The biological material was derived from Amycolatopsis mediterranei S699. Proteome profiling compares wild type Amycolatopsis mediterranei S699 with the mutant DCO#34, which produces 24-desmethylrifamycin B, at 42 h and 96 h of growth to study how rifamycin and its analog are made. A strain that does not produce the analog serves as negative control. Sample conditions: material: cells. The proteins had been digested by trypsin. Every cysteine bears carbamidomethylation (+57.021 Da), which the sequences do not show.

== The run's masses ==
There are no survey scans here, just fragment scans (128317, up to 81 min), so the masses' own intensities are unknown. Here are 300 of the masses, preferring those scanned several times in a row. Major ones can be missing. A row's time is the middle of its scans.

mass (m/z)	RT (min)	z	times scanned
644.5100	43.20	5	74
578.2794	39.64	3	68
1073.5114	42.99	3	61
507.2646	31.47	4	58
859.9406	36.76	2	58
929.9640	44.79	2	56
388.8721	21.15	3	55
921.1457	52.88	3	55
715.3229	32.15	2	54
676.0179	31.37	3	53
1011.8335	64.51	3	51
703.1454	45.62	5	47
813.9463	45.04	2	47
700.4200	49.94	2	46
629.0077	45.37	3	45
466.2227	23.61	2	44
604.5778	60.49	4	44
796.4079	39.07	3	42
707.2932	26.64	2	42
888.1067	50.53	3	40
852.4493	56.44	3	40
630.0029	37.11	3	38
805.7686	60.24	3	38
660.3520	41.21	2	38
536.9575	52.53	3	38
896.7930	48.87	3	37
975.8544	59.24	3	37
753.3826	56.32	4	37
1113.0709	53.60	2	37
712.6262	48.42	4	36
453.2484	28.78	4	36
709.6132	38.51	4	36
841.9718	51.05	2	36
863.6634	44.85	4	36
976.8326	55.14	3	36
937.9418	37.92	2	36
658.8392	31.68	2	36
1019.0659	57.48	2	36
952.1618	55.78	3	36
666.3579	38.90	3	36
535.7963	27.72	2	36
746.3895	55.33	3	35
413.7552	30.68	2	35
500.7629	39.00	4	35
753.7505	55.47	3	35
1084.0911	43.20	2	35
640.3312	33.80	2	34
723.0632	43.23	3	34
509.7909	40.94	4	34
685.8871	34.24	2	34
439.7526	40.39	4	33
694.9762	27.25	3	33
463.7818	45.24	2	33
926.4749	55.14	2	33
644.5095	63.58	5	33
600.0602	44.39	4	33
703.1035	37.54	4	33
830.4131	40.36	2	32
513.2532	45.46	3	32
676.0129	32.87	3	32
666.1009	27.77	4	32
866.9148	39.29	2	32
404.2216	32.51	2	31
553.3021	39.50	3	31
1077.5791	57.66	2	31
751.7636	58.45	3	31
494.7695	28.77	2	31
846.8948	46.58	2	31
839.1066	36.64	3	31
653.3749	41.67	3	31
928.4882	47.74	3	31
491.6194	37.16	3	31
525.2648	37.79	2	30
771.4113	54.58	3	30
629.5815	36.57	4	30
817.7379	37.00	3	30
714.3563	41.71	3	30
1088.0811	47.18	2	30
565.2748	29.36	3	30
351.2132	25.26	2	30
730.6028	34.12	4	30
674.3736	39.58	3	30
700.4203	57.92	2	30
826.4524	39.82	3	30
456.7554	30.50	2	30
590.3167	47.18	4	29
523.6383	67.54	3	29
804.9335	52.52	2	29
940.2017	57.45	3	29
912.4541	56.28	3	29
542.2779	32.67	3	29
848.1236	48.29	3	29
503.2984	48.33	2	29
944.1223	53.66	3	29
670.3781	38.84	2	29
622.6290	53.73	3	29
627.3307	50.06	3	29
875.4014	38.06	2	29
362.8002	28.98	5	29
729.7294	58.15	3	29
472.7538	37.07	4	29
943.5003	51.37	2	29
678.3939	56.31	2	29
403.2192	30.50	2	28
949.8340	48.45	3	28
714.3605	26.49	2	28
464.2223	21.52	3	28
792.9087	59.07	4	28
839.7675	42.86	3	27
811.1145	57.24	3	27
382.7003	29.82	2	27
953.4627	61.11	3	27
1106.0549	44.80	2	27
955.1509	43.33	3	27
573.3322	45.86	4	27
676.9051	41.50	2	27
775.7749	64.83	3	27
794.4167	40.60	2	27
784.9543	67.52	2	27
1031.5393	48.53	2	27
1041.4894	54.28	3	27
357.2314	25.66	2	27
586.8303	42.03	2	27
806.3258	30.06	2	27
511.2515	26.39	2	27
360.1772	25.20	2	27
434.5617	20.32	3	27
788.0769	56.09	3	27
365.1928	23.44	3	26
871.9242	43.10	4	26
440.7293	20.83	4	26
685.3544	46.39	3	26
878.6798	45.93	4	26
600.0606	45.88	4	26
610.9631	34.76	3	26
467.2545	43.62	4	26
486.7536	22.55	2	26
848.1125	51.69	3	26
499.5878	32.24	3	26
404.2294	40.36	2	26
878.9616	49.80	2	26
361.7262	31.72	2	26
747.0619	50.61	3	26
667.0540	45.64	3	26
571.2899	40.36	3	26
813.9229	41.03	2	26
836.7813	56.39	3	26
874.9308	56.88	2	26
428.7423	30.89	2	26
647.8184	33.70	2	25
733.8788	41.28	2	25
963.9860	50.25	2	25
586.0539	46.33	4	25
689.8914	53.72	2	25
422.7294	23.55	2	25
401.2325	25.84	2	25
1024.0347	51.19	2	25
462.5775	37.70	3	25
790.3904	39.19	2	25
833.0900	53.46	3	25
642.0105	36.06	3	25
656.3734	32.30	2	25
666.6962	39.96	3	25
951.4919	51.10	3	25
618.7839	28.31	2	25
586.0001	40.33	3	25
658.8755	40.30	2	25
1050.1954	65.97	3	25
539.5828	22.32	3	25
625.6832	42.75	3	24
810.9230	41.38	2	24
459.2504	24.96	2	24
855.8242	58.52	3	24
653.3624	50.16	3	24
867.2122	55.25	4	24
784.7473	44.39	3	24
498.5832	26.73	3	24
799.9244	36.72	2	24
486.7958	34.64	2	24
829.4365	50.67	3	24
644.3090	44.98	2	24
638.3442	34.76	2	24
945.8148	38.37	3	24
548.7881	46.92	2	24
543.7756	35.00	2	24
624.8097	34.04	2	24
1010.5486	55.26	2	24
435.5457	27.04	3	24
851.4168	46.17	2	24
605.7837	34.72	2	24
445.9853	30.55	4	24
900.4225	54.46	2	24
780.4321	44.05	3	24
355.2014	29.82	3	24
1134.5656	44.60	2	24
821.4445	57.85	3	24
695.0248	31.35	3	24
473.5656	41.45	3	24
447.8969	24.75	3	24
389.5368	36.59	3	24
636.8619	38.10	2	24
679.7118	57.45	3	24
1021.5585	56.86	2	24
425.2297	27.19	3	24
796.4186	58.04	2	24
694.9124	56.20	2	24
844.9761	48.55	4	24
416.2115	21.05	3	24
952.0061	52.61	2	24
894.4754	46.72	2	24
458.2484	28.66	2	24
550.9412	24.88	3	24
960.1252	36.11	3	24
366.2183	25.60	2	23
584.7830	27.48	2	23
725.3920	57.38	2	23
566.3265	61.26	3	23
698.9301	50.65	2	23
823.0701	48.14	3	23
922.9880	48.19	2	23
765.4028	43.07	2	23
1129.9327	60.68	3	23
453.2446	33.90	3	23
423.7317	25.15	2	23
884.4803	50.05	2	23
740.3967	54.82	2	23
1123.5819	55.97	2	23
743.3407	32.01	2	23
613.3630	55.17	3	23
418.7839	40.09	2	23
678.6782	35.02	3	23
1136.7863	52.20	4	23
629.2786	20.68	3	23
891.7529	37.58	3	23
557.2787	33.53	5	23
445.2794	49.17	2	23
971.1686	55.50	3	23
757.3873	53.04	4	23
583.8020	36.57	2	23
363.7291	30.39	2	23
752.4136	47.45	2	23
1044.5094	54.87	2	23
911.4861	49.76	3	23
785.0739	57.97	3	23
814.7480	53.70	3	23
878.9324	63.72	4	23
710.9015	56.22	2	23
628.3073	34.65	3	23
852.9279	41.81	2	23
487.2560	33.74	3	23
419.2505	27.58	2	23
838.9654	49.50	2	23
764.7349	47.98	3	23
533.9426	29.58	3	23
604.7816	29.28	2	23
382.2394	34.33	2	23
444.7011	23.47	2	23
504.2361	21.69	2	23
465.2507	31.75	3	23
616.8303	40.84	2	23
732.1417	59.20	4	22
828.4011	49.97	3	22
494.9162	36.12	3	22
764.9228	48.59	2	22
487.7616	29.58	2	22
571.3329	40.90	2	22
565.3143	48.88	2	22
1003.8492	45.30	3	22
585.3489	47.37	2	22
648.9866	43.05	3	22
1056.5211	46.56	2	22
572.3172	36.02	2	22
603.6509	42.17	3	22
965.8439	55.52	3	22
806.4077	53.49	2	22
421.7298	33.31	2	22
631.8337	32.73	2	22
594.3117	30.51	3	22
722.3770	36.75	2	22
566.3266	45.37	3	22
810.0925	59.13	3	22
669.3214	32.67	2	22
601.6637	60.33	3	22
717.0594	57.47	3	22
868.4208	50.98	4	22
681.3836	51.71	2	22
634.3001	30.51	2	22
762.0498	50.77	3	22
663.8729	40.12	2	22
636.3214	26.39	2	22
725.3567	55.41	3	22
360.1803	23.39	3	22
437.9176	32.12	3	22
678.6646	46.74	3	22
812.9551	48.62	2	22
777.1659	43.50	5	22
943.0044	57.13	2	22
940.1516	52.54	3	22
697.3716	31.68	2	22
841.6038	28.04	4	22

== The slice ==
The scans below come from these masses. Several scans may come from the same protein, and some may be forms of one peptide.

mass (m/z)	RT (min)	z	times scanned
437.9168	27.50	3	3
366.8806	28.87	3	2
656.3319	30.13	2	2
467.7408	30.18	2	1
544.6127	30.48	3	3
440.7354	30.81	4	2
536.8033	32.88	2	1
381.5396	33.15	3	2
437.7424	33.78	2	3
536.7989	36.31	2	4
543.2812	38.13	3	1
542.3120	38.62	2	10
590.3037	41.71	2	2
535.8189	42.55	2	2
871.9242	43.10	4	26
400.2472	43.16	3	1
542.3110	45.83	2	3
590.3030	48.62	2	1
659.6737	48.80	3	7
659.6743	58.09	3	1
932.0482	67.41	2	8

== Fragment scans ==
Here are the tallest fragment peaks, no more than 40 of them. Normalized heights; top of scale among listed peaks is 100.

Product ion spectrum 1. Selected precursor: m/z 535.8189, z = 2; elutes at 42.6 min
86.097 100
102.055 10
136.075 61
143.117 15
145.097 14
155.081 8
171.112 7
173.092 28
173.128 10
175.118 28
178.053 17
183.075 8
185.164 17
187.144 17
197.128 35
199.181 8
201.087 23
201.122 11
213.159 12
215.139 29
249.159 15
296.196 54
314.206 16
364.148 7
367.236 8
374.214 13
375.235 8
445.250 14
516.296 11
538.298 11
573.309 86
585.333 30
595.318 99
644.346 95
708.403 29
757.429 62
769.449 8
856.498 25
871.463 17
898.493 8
What each peak is: immonium L/I (86.097), internal TV-CO (173.128), y1 (175.118), internal VL-CO (185.164), a2 (187.144), b2-H2O (197.128), internal TV (201.122), internal VL (213.159), b2 (215.139), b3-H2O (296.196), b3 (314.206), y4 (374.214), y5 (445.250), y7 (573.309), y8 (644.346), y9 (757.429), y10 (856.498)
First choice: LTVLAGAAGAAR
Assignment confidence: secure, 99%
Likely interfering peptide: EAYIGYTVR, 2+, precursor 536.28. Ions: b2 (201.087), b3 (364.148), y3 (375.235), y4 (538.298), y5 (595.318), y6 (708.403), y7 (871.463)

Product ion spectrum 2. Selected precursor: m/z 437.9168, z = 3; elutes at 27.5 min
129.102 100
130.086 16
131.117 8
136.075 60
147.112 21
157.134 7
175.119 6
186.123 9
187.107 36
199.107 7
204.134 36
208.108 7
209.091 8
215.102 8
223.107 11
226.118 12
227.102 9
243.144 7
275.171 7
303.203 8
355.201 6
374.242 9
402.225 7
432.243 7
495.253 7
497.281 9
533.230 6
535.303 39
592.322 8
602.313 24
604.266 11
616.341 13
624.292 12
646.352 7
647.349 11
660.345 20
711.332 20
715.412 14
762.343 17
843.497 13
What each peak is: y1-H2O (129.102), y1-NH3 (130.086), y1 (147.112), y2-H2O (186.123), y2-NH3 (187.107), y2 (204.134), b2-NH3 (226.118), b2 (243.144), y3 (303.203), y4 (374.242), precursor-NH3^3 (432.243), y10^2 (535.303), y11^2 (592.322), y6 (616.341), y7 (715.412), y8 (843.497)
First choice: KNPEKVNQAVGK
Assignment confidence: secure, 99%

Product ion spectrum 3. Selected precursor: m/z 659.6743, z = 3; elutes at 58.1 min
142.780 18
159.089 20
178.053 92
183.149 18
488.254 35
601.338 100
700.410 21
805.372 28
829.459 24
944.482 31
What each peak is: y4 (488.254), y5 (601.338), y6 (700.410), b8-H2O (805.372), y7 (829.459), y8 (944.482)
First choice: ELHADLSGPIDEVINQAR
Assignment confidence: probable, 90%

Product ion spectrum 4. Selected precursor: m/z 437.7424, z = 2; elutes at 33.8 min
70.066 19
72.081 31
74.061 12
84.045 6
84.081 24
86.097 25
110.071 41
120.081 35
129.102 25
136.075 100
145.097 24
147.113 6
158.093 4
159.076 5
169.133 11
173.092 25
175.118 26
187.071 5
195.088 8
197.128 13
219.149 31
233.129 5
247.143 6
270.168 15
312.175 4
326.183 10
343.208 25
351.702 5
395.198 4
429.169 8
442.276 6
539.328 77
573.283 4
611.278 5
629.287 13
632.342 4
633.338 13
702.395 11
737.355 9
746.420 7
What each peak is: immonium P (70.066), immonium V (72.081), a1 (74.061), immonium Y (136.075), a2 (145.097), y1-NH3 (158.093), internal PV-CO (169.133), b2 (173.092), y1 (175.118), internal PV (197.128), y5^2 (270.168), y3-NH3 (326.183), y3 (343.208), y6^2 (351.702), y4 (442.276), y5 (539.328), y6 (702.395)
First choice: TAYPVPAR
Assignment confidence: secure, 99%

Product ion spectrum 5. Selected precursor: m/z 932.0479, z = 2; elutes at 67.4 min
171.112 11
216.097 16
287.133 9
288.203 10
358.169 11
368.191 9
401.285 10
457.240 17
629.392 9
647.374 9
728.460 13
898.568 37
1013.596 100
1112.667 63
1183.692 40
What each peak is: internal VA (171.112), y2-NH3 (287.133), y3-NH3 (358.169), y9 (1013.596), y11 (1183.692)
First choice: LTHSLKVAQVARAIAER
Assignment confidence: uncertain, 45%

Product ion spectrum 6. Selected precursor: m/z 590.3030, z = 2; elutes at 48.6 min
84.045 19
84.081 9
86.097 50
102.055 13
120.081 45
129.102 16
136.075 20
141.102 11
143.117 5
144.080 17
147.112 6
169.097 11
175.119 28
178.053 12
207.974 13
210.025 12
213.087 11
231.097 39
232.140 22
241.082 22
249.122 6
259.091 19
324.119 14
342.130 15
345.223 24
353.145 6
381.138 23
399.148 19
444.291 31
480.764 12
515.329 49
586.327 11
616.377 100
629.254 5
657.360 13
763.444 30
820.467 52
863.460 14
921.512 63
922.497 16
What each peak is: immonium E-H2O (84.045), immonium L/I (86.097), a1 (102.055), immonium F (120.081), y1 (175.119), a2 (231.097), y2 (232.140), b2-H2O (241.082), internal FT (249.122), b2 (259.091), b3-H2O (342.130), y3 (345.223), b4-H2O (399.148), y4 (444.291), y5 (515.329), y6 (616.377), y7 (763.444), y8 (820.467), y9 (921.512)
First choice: EETGFTAVLGR
Assignment confidence: secure, 99%

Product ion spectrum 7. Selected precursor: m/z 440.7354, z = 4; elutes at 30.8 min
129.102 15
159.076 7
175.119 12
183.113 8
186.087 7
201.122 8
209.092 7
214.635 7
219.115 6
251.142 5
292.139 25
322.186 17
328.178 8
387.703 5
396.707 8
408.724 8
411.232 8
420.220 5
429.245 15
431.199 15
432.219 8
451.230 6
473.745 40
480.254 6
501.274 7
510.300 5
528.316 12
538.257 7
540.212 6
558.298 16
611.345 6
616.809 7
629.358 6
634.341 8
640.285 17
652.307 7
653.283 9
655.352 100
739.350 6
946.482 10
What each peak is: internal TG (159.076), y1 (175.119), internal VT-H2O (183.113), internal GQ (186.087), internal VT (201.122), y5^2 (251.142), internal PGH (292.139), y7^2 (328.178), y8-H2O^2 (387.703), y8^2 (396.707), b4-H2O (411.232), b4 (429.245), y10^2 (473.745), y5 (501.274), b5-H2O (510.300), b5 (528.316), y6 (558.298), b6-H2O (611.345), y13^2 (616.809), b6 (629.358), y7 (655.352), y10 (946.482)
First choice: KVNSVTGQPGHPGPATGR
Assignment confidence: secure, 99%

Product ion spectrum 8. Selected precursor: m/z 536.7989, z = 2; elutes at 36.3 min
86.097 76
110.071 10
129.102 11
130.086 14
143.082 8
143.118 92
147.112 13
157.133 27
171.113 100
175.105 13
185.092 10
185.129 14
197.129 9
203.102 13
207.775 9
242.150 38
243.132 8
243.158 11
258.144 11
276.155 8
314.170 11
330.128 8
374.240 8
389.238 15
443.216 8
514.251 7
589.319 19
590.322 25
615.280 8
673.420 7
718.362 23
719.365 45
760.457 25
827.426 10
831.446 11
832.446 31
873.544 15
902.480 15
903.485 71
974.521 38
What each peak is: immonium L/I (86.097), y1-H2O (129.102), y1-NH3 (130.086), internal AA (143.082), a2 (143.118), y1 (147.112), internal AL-CO (157.133), b2 (171.113), internal AL (185.129), b3 (242.150), internal LE (243.132), y2-H2O (258.144), y2 (276.155), internal ALE (314.170), internal EAE (330.128), y3 (389.238), internal LEAE (443.216), y5 (589.319), y6 (718.362), y7 (831.446), y8 (902.480)
First choice: VAALEAELEK
Assignment confidence: secure, 99%

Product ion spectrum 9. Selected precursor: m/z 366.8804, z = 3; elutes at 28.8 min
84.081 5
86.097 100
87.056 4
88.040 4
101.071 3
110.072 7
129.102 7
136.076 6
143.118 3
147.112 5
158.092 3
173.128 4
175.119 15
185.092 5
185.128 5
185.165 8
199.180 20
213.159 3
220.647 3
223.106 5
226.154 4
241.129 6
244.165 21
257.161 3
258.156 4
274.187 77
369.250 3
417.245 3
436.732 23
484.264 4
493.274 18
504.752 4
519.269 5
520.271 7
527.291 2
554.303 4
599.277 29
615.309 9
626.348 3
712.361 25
What each peak is: immonium L/I (86.097), immonium D (88.040), y1-NH3 (158.092), y1 (175.119), a2 (199.180), y2-NH3 (257.161), internal TR (258.156), y2 (274.187), y7^2 (436.732), y8^2 (493.274), y5 (615.309)
First choice: LLTRPEDVR
Assignment confidence: secure, 99%

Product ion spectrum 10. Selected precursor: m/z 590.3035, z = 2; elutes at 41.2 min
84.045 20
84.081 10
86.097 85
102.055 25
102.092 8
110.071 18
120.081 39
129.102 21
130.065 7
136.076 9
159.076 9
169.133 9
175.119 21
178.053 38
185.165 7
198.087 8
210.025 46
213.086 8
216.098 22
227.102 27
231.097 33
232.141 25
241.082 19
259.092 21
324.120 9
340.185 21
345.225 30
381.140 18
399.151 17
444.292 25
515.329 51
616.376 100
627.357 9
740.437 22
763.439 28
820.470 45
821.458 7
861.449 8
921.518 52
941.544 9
The same precursor as scan 6, but 7 min earlier. Shared peaks include that scan's y2, y3, y4, y5, y6, y7, y8 and y9.
What each peak is: immonium E-H2O (84.045), immonium L/I (86.097), a1 (102.055), immonium F (120.081), internal TG (159.076), y1 (175.119), a2 (231.097), y2 (232.141), b2-H2O (241.082), b2 (259.092), y3 (345.225), b4-H2O (399.151), y4 (444.292), y5 (515.329), y6 (616.376), y7 (763.439), y8 (820.470), y9 (921.518)
First choice: EETGFTAVLGR
Assignment confidence: secure, 99%

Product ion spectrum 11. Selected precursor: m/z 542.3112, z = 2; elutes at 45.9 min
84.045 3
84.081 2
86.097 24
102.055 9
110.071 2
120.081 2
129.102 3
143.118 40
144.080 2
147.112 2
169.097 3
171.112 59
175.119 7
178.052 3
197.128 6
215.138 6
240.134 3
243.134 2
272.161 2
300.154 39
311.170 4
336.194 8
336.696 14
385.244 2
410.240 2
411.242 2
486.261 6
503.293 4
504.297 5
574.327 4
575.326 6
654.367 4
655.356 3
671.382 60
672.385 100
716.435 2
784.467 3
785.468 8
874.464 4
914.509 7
What each peak is: immonium E-H2O (84.045), immonium L/I (86.097), immonium E (102.055), a2 (143.118), internal PA (169.097), b2 (171.112), y1 (175.119), internal LE-CO (215.138), internal PAA (240.134), internal LE (243.134), a3 (272.161), b3 (300.154), internal PAAA (311.170), y7^2 (336.194), internal PAAAV (410.240), y5-NH3 (486.261), y5 (503.293), y6 (574.327), y7 (671.382), y8 (784.467)
First choice: GLEIPAAAVSR
Assignment confidence: secure, 99%

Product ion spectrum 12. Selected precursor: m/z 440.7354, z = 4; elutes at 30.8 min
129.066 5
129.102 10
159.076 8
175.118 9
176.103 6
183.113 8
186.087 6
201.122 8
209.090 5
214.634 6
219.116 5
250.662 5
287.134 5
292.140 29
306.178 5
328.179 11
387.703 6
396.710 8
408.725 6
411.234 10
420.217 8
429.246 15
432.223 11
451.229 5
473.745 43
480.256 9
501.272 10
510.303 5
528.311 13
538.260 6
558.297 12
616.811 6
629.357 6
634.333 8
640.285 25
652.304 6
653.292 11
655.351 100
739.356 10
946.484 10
The same precursor as scan 7 and at about the same time. Recurring here: scan 7's y5, y6, y7, y7^2, y8^2, y10, y10^2 and y13^2.
What each peak is: internal TG (159.076), y1 (175.118), internal VT-H2O (183.113), internal GQ (186.087), internal VT (201.122), internal TGQ (287.134), internal PGH (292.140), b6-H2O^2 (306.178), y7^2 (328.179), y8-H2O^2 (387.703), y8^2 (396.710), b4-H2O (411.234), b4 (429.246), y10^2 (473.745), y5 (501.272), b5-H2O (510.303), b5 (528.311), y6 (558.297), y13^2 (616.811), b6 (629.357), y7 (655.351), y10 (946.484)
First choice: KVNSVTGQPGHPGPATGR
Assignment confidence: secure, 99%

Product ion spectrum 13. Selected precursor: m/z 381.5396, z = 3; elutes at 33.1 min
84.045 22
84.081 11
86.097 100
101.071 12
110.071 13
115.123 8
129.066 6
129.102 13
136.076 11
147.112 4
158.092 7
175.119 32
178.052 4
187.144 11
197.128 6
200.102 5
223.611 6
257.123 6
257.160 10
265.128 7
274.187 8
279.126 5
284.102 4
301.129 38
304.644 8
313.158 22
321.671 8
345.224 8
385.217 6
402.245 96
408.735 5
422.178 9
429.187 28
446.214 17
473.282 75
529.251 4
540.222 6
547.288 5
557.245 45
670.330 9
What each peak is: immonium Q-NH3 (84.045), immonium L/I (86.097), immonium Q (101.071), immonium H (110.071), internal AG (129.066), immonium Y (136.076), y1-NH3 (158.092), y1 (175.119), internal AGA (200.102), internal QQ (257.123), y2-NH3 (257.160), y2 (274.187), b4^2 (279.126), b2 (301.129), y3 (345.224), y4-NH3 (385.217), y4 (402.245), b3 (429.187), y5 (473.282), a4 (529.251), b4-NH3 (540.222), b4 (557.245), b5 (670.330)
First choice: YHQQIAGAVR
Assignment confidence: secure, 99%

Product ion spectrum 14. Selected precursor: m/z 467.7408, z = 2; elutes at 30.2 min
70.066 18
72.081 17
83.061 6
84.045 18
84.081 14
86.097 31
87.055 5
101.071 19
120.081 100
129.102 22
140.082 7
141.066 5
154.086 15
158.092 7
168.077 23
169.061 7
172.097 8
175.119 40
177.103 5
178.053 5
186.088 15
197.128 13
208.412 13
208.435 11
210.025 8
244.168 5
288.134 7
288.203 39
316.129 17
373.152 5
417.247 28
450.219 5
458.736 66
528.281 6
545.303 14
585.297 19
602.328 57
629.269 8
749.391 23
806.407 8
What each peak is: immonium E-H2O (84.045), immonium L/I (86.097), a1 (101.071), immonium F (120.081), a2 (158.092), b2-H2O (168.077), b2-NH3 (169.061), y1 (175.119), b2 (186.088), y2 (288.203), b3-NH3 (316.129), b4-NH3 (373.152), y3 (417.247), precursor-H2O^2 (458.736), y4-NH3 (528.281), y4 (545.303), y5-NH3 (585.297), y5 (602.328), b6-H2O (629.269), y6 (749.391), y7 (806.407)
First choice: QGFGQEIR
Assignment confidence: secure, 99%

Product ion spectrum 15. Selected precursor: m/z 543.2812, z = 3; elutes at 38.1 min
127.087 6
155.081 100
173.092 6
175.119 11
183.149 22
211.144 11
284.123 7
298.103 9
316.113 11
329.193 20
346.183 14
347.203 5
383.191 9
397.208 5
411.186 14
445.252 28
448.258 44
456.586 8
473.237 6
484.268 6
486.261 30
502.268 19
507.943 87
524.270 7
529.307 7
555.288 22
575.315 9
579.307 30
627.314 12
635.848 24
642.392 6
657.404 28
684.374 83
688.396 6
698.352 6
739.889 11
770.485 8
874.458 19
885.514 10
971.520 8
What each peak is: none made
First choice: no confident match
Seems to contain ions of: IPGELLDTAR, 2+, precursor 542.80. Ions: y1 (175.119), b2 (211.144), y3 (347.203), b4 (397.208), y5 (575.315), y6 (688.396), y8 (874.458), y9 (971.520)

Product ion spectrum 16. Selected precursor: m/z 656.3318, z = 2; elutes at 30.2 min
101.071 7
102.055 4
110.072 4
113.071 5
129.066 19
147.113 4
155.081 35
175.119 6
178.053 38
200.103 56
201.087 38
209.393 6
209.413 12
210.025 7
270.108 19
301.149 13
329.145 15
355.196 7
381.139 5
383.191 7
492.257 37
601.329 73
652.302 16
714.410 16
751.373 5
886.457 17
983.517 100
What each peak is: a2 (101.071), immonium E (102.055), b2 (129.066), y1 (147.113), internal PG (155.081), b3 (200.103), internal AE (201.087), internal PGD (270.108), a4 (301.149), b4 (329.145), internal PGDL (383.191), y11^2 (492.257), y7 (601.329), y8 (714.410), y10 (886.457), y11 (983.517)
First choice: GAAEPGDLPGTGAAK
Assignment confidence: secure, 99%

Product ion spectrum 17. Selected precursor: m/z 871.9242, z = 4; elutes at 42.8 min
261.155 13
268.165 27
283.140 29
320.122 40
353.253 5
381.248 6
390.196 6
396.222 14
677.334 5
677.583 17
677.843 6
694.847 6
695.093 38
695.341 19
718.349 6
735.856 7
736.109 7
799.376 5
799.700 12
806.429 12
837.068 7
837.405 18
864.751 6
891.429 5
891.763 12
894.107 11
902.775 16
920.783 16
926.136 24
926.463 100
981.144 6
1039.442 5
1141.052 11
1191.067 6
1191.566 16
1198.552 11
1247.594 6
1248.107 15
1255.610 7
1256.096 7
What each peak is: none made
First choice: no reliable match

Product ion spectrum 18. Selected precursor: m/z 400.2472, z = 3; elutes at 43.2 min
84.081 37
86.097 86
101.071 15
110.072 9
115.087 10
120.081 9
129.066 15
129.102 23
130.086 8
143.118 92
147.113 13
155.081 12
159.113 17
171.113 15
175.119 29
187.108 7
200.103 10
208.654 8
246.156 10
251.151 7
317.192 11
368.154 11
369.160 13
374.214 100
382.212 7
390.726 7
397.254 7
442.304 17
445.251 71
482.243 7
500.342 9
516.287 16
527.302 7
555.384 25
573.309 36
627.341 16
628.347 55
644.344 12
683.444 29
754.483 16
Against scan 1, this peptide measures about 128.10 Da heavier. The peaks in common include that scan's y1, y4, y5, y7 and y8. Shifted by that mass: that scan's b3 to 442.304 (b4 here).
What each peak is: immonium K-NH3 (84.081), immonium L/I (86.097), internal AG-CO (101.071), internal AG (129.066), y1 (175.119), internal AGA (200.103), y2 (246.156), y3 (317.192), y4 (374.214), b4 (442.304), y5 (445.251), y6 (516.287), y12-NH3^2 (527.302), b5 (555.384), y7 (573.309), y8 (644.344), b7 (683.444), b8 (754.483)
First choice: KLTVLAGAAGAAR
Assignment confidence: secure, 99%

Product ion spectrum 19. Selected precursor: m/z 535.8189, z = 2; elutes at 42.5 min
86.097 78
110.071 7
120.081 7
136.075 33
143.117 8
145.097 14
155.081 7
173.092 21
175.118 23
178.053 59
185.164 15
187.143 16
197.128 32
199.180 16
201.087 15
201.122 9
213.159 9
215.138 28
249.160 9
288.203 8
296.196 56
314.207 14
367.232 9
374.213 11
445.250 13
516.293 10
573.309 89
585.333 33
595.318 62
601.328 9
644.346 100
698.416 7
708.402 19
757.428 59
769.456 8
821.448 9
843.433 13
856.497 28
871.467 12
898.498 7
Same precursor as scan 1 and at about the same time. Shared peaks include that scan's b3, y1, y4, y5, y7, y8, y9 and y10.
What each peak is: immonium L/I (86.097), y1 (175.118), internal VL-CO (185.164), a2 (187.143), b2-H2O (197.128), internal TV (201.122), internal VL (213.159), b2 (215.138), b3-H2O (296.196), b3 (314.207), y4 (374.213), y5 (445.250), y6 (516.293), y7 (573.309), y8 (644.346), y9 (757.428), y10 (856.497)
First choice: LTVLAGAAGAAR
Assignment confidence: secure, 99%

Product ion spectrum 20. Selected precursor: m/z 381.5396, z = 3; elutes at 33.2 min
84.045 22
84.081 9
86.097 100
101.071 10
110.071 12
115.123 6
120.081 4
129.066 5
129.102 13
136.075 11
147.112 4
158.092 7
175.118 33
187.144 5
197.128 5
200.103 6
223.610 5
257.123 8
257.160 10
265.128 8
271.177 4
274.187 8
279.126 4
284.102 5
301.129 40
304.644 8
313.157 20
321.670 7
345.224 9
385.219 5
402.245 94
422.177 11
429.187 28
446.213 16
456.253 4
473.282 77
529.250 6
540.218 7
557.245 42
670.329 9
The same precursor as scan 13 and at about the same time. Shared peaks include scan 13's b4, b4^2, b5, y1, y2, y3, y4 and y5.
What each peak is: immonium Q-NH3 (84.045), immonium L/I (86.097), immonium Q (101.071), immonium H (110.071), internal AG (129.066), immonium Y (136.075), y1-NH3 (158.092), y1 (175.118), internal AGA (200.103), internal QQ (257.123), y2-NH3 (257.160), y2 (274.187), b4^2 (279.126), b2 (301.129), y3 (345.224), y4-NH3 (385.219), y4 (402.245), b3 (429.187), y5-NH3 (456.253), y5 (473.282), a4 (529.250), b4-NH3 (540.218), b4 (557.245), b5 (670.329)
First choice: YHQQIAGAVR
Assignment confidence: secure, 99%

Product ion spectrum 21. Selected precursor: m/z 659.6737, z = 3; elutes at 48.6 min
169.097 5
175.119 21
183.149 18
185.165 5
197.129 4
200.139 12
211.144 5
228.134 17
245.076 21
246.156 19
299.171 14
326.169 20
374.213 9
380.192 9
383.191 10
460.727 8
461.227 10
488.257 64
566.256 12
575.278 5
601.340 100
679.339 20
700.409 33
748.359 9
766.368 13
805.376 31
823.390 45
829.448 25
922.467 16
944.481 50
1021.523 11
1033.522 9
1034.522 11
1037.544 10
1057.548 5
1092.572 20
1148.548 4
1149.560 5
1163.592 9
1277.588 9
The same precursor as scan 3, but 10 min earlier. The peaks in common include scan 3's y4, y5, y6, y7 and y8.
What each peak is: y1 (175.119), internal PI-CO (183.149), internal IN-CO (200.139), internal PI (211.144), internal IN (228.134), internal DE (245.076), y2 (246.156), internal PID (326.169), y3 (374.213), b3 (380.192), internal GPID (383.191), b9^2 (460.727), y4 (488.257), b5 (566.256), y5 (601.340), b6 (679.339), y6 (700.409), b7-H2O (748.359), b7 (766.368), b8-H2O (805.376), b8 (823.390), y7 (829.448), y8 (944.481), b10 (1033.522), b10+i (1034.522), y9 (1057.548), b11 (1148.548), b11+i (1149.560), b12 (1277.588)
First choice: ELHADLSGPIDEVINQAR
Assignment confidence: secure, 99%

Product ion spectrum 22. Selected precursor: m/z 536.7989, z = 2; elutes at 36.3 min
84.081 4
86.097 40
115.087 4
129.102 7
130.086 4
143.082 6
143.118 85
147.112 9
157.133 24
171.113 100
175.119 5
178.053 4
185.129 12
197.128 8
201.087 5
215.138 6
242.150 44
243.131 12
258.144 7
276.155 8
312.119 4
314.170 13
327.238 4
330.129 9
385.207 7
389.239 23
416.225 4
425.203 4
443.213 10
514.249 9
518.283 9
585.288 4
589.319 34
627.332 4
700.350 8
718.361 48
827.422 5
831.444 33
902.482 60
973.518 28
The same precursor as scan 8 and at about the same time. The peaks in common include that scan's b3, y1, y2, y3, y5, y6, y7 and y8.
What each peak is: immonium K-NH3 (84.081), immonium L/I (86.097), internal AA-CO (115.087), y1-H2O (129.102), y1-NH3 (130.086), internal AA (143.082), a2 (143.118), y1 (147.112), internal AL-CO (157.133), b2 (171.113), internal AL (185.129), internal EA (201.087), b3 (242.150), y2-H2O (258.144), y2 (276.155), internal EAE-H2O (312.119), internal ALE (314.170), internal EAE (330.129), internal AALE (385.207), y3 (389.239), y7^2 (416.225), internal LEAE (443.213), y4 (518.283), y5 (589.319), y6-H2O (700.350), y6 (718.361), y7 (831.444), y8 (902.482), y9 (973.518)
First choice: VAALEAELEK
Assignment confidence: secure, 99%

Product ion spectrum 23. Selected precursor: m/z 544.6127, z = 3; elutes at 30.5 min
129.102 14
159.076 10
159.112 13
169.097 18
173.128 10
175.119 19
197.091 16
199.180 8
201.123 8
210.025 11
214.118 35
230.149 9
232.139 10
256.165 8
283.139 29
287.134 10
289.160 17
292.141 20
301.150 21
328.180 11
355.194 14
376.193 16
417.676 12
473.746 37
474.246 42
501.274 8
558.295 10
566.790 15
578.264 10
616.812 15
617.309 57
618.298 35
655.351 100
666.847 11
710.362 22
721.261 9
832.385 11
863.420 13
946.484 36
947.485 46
Compared with scan 7, this peptide measures about 128.10 Da lighter. The peaks in common include scan 7's y1, y7, y7^2, y10, y10^2 and y13^2. Shifted by that mass: that scan's b4 to 301.150 (b3 here).
What each peak is: internal TG (159.076), internal PA (169.097), internal VT-CO (173.128), y1 (175.119), b2-NH3 (197.091), internal VT (201.123), b2 (214.118), y2 (232.139), b3-H2O (283.139), internal TGQ (287.134), internal PGH (292.141), b3 (301.150), y7^2 (328.180), y10^2 (473.746), y10^2+i (474.246), y13^2 (616.812), y7 (655.351), y10 (946.484)
First choice: VNSVTGQPGHPGPATGR
Assignment confidence: secure, 99%

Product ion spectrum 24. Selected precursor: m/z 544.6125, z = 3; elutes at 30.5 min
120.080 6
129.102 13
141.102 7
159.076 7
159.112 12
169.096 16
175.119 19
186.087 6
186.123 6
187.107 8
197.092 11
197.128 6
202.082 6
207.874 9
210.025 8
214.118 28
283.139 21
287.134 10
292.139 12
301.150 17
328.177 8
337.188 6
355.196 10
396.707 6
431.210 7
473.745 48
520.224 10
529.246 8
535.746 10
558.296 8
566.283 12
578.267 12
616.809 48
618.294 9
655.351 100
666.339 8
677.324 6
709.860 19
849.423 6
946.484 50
The same precursor as scan 23 and at about the same time. Recurring here: that scan's b2, b3, y1, y7, y7^2, y10, y10^2 and y13^2.
What each peak is: internal PA-CO (141.102), internal TG (159.076), internal SV-CO (159.112), internal PA (169.096), y1 (175.119), internal GQ (186.087), a2 (186.123), internal SV (187.107), b2-NH3 (197.092), internal NS (202.082), b2 (214.118), b3-H2O (283.139), internal TGQ (287.134), internal PGH (292.139), b3 (301.150), y7^2 (328.177), y8^2 (396.707), y10^2 (473.745), b12^2 (566.283), y13^2 (616.809), y7 (655.351), y14^2 (666.339), y15^2 (709.860), y9 (849.423), y10 (946.484)
First choice: VNSVTGQPGHPGPATGR
Assignment confidence: secure, 99%

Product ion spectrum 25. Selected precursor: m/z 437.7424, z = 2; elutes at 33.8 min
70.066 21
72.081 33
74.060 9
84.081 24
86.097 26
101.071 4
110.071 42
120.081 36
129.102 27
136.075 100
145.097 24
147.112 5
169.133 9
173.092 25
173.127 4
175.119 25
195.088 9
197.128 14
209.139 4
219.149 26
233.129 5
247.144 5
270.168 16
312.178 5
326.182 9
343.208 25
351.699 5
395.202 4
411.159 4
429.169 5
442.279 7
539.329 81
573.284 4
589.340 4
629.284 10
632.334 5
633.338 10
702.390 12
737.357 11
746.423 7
The same precursor as scan 4 and at about the same time. The peaks in common include that scan's b2, y1, y3, y4, y5, y5^2, y6 and y6^2.
What each peak is: immonium P (70.066), immonium V (72.081), a1 (74.060), immonium Y (136.075), a2 (145.097), internal PV-CO (169.133), b2 (173.092), y1 (175.119), internal PV (197.128), y5^2 (270.168), y3-NH3 (326.182), y3 (343.208), y6^2 (351.699), y4 (442.279), y5 (539.329), y6 (702.390)
First choice: TAYPVPAR
Assignment confidence: secure, 99%

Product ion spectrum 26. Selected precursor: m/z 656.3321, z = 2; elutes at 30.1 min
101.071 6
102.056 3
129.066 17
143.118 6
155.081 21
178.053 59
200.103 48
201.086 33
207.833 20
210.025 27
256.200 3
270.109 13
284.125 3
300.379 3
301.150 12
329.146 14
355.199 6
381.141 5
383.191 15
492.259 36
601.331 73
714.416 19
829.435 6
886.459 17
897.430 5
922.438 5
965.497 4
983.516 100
The same precursor as scan 16 and at about the same time. The peaks in common include scan 16's b2, b3, b4, y7, y8, y10, y11 and y11^2.
What each peak is: a2 (101.071), immonium E (102.056), b2 (129.066), internal PG (155.081), b3 (200.103), internal AE (201.086), internal PGD (270.109), internal EPG (284.125), a4 (301.150), b4 (329.146), internal PGDL (383.191), y11^2 (492.259), y7 (601.331), y8 (714.416), y9 (829.435), y10 (886.459), y11-H2O (965.497), y11 (983.516)
First choice: GAAEPGDLPGTGAAK
Assignment confidence: secure, 99%

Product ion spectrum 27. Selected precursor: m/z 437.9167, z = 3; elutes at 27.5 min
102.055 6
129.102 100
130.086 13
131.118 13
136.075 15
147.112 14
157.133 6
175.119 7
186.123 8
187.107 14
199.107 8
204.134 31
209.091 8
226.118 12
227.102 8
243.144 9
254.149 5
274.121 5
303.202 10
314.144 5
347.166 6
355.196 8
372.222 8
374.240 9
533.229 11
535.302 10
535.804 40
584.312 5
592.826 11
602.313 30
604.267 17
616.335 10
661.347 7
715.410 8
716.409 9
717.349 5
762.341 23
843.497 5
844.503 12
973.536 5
Same precursor as scan 2 and at about the same time. Shared peaks include scan 2's y1, y2, y3, y4, y6, y7, y8 and y10^2.
What each peak is: immonium E (102.055), y1-H2O (129.102), y1-NH3 (130.086), y1 (147.112), y2-H2O (186.123), y2-NH3 (187.107), y2 (204.134), b2-NH3 (226.118), b2 (243.144), y3 (303.202), internal NQA (314.144), internal PEK (355.196), y4 (374.240), y10^2 (535.302), y6 (616.335), y7 (715.410), y8 (843.497)
First choice: KNPEKVNQAVGK
Assignment confidence: secure, 99%

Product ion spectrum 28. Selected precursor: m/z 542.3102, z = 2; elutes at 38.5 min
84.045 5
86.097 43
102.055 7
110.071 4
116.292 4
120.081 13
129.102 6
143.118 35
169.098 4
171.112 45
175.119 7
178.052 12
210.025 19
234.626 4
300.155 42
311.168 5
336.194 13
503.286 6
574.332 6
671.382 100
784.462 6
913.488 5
The same precursor as scan 11, but 7 min earlier. The peaks in common include scan 11's b2, b3, y1, y5, y6, y7, y7^2 and y8.
What each peak is: immonium E-H2O (84.045), immonium L/I (86.097), immonium E (102.055), a2 (143.118), internal PA (169.098), b2 (171.112), y1 (175.119), b3 (300.155), internal PAAA (311.168), y7^2 (336.194), y5 (503.286), y6 (574.332), y7 (671.382), y8 (784.462)
First choice: GLEIPAAAVSR
Assignment confidence: secure, 99%

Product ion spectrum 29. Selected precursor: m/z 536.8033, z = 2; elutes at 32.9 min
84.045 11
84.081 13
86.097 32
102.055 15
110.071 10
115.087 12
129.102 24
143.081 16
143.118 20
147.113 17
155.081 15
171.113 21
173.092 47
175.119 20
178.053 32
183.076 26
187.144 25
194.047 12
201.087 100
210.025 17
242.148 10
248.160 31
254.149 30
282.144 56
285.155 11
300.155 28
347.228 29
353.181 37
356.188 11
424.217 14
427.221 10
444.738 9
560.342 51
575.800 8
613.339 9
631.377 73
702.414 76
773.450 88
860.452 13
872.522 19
What each peak is: immonium E-H2O (84.045), immonium K-NH3 (84.081), a1 (102.055), internal AA-CO (115.087), y1-H2O (129.102), internal AA (143.081), internal AV-CO (143.118), y1 (147.113), internal AV (171.113), a2 (173.092), b2-H2O (183.076), b2 (201.087), internal AVA (242.148), y2 (248.160), b3-H2O (282.144), internal AGGV (285.155), b3 (300.155), y3 (347.228), b4-H2O (353.181), b5-H2O (424.217), y6 (560.342), y7 (631.377), y8 (702.414), y9 (773.450), y10 (872.522)
First choice: EAVAAAGGVVTK
Assignment confidence: secure, 99%

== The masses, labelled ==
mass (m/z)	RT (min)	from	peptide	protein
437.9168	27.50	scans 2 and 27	KNPEKVNQAVGK	MT0933-like antitoxin protein (A0A9R0NVT5)
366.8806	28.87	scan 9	LLTRPEDVR	NUDIX hydrolase (A0A9R0U737)
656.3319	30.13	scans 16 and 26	GAAEPGDLPGTGAAK	DGTPase (A0A9R0U836)
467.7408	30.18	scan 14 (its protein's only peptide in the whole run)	QGFGQEIR	mraY (rests on one peptide)
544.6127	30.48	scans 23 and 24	VNSVTGQPGHPGPATGR	MT0933-like antitoxin protein (A0A9R0NVT5)
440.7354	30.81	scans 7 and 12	KVNSVTGQPGHPGPATGR	MT0933-like antitoxin protein (A0A9R0NVT5)
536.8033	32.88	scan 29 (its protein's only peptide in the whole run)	EAVAAAGGVVTK	Glyoxalase/bleomycin resistance protein/dioxygenase (A0A9R0U6E4) (rests on one peptide)
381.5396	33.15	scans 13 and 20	YHQQIAGAVR	MT0933-like antitoxin protein (A0A9R0NVT5)
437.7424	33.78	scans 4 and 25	TAYPVPAR	NUDIX hydrolase (A0A9R0U737)
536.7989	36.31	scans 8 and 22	VAALEAELEK	Mucin (A0A9R0UE23)
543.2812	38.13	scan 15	unlabelled	-
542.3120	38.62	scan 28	GLEIPAAAVSR	Mucin (A0A9R0UE23)
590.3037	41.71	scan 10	EETGFTAVLGR	NUDIX hydrolase (A0A9R0U737)
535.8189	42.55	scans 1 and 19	LTVLAGAAGAAR	MT0933-like antitoxin protein (A0A9R0NVT5)
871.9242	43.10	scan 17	unlabelled	-
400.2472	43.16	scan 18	KLTVLAGAAGAAR	MT0933-like antitoxin protein (A0A9R0NVT5)
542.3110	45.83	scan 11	GLEIPAAAVSR	Mucin (A0A9R0UE23)
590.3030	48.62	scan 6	EETGFTAVLGR	NUDIX hydrolase (A0A9R0U737)
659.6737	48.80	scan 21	ELHADLSGPIDEVINQAR	Mucin (A0A9R0UE23)
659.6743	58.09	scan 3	ELHADLSGPIDEVINQAR	Mucin (A0A9R0UE23)
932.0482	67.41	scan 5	LTHSLKVAQVARAIAER (only a guess)	DGTPase (A0A9R0U836), if the peptide is right

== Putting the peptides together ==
- Scans 1, 2, 7, 12, 13, 18, 19, 20, 23, 24 and 27: 6 peptides of MT0933-like antitoxin protein (RAM_15270, A0A9R0NVT5). These scans cover residues 3-15, 20-31 and 44-71 of its 71 residues.
- Scans 3, 8, 11, 21, 22 and 28: 3 peptides of Mucin (RAM_45245, A0A9R0UE23). These scans cover residues 104-114, 118-135 and 142-151 of its 161 residues.
- Scans 4, 6, 9, 10 and 25: 3 peptides of NUDIX hydrolase (RAM_08770, A0A9R0U737). These scans cover residues 56-66, 71-78 and 120-128 of its 317 residues.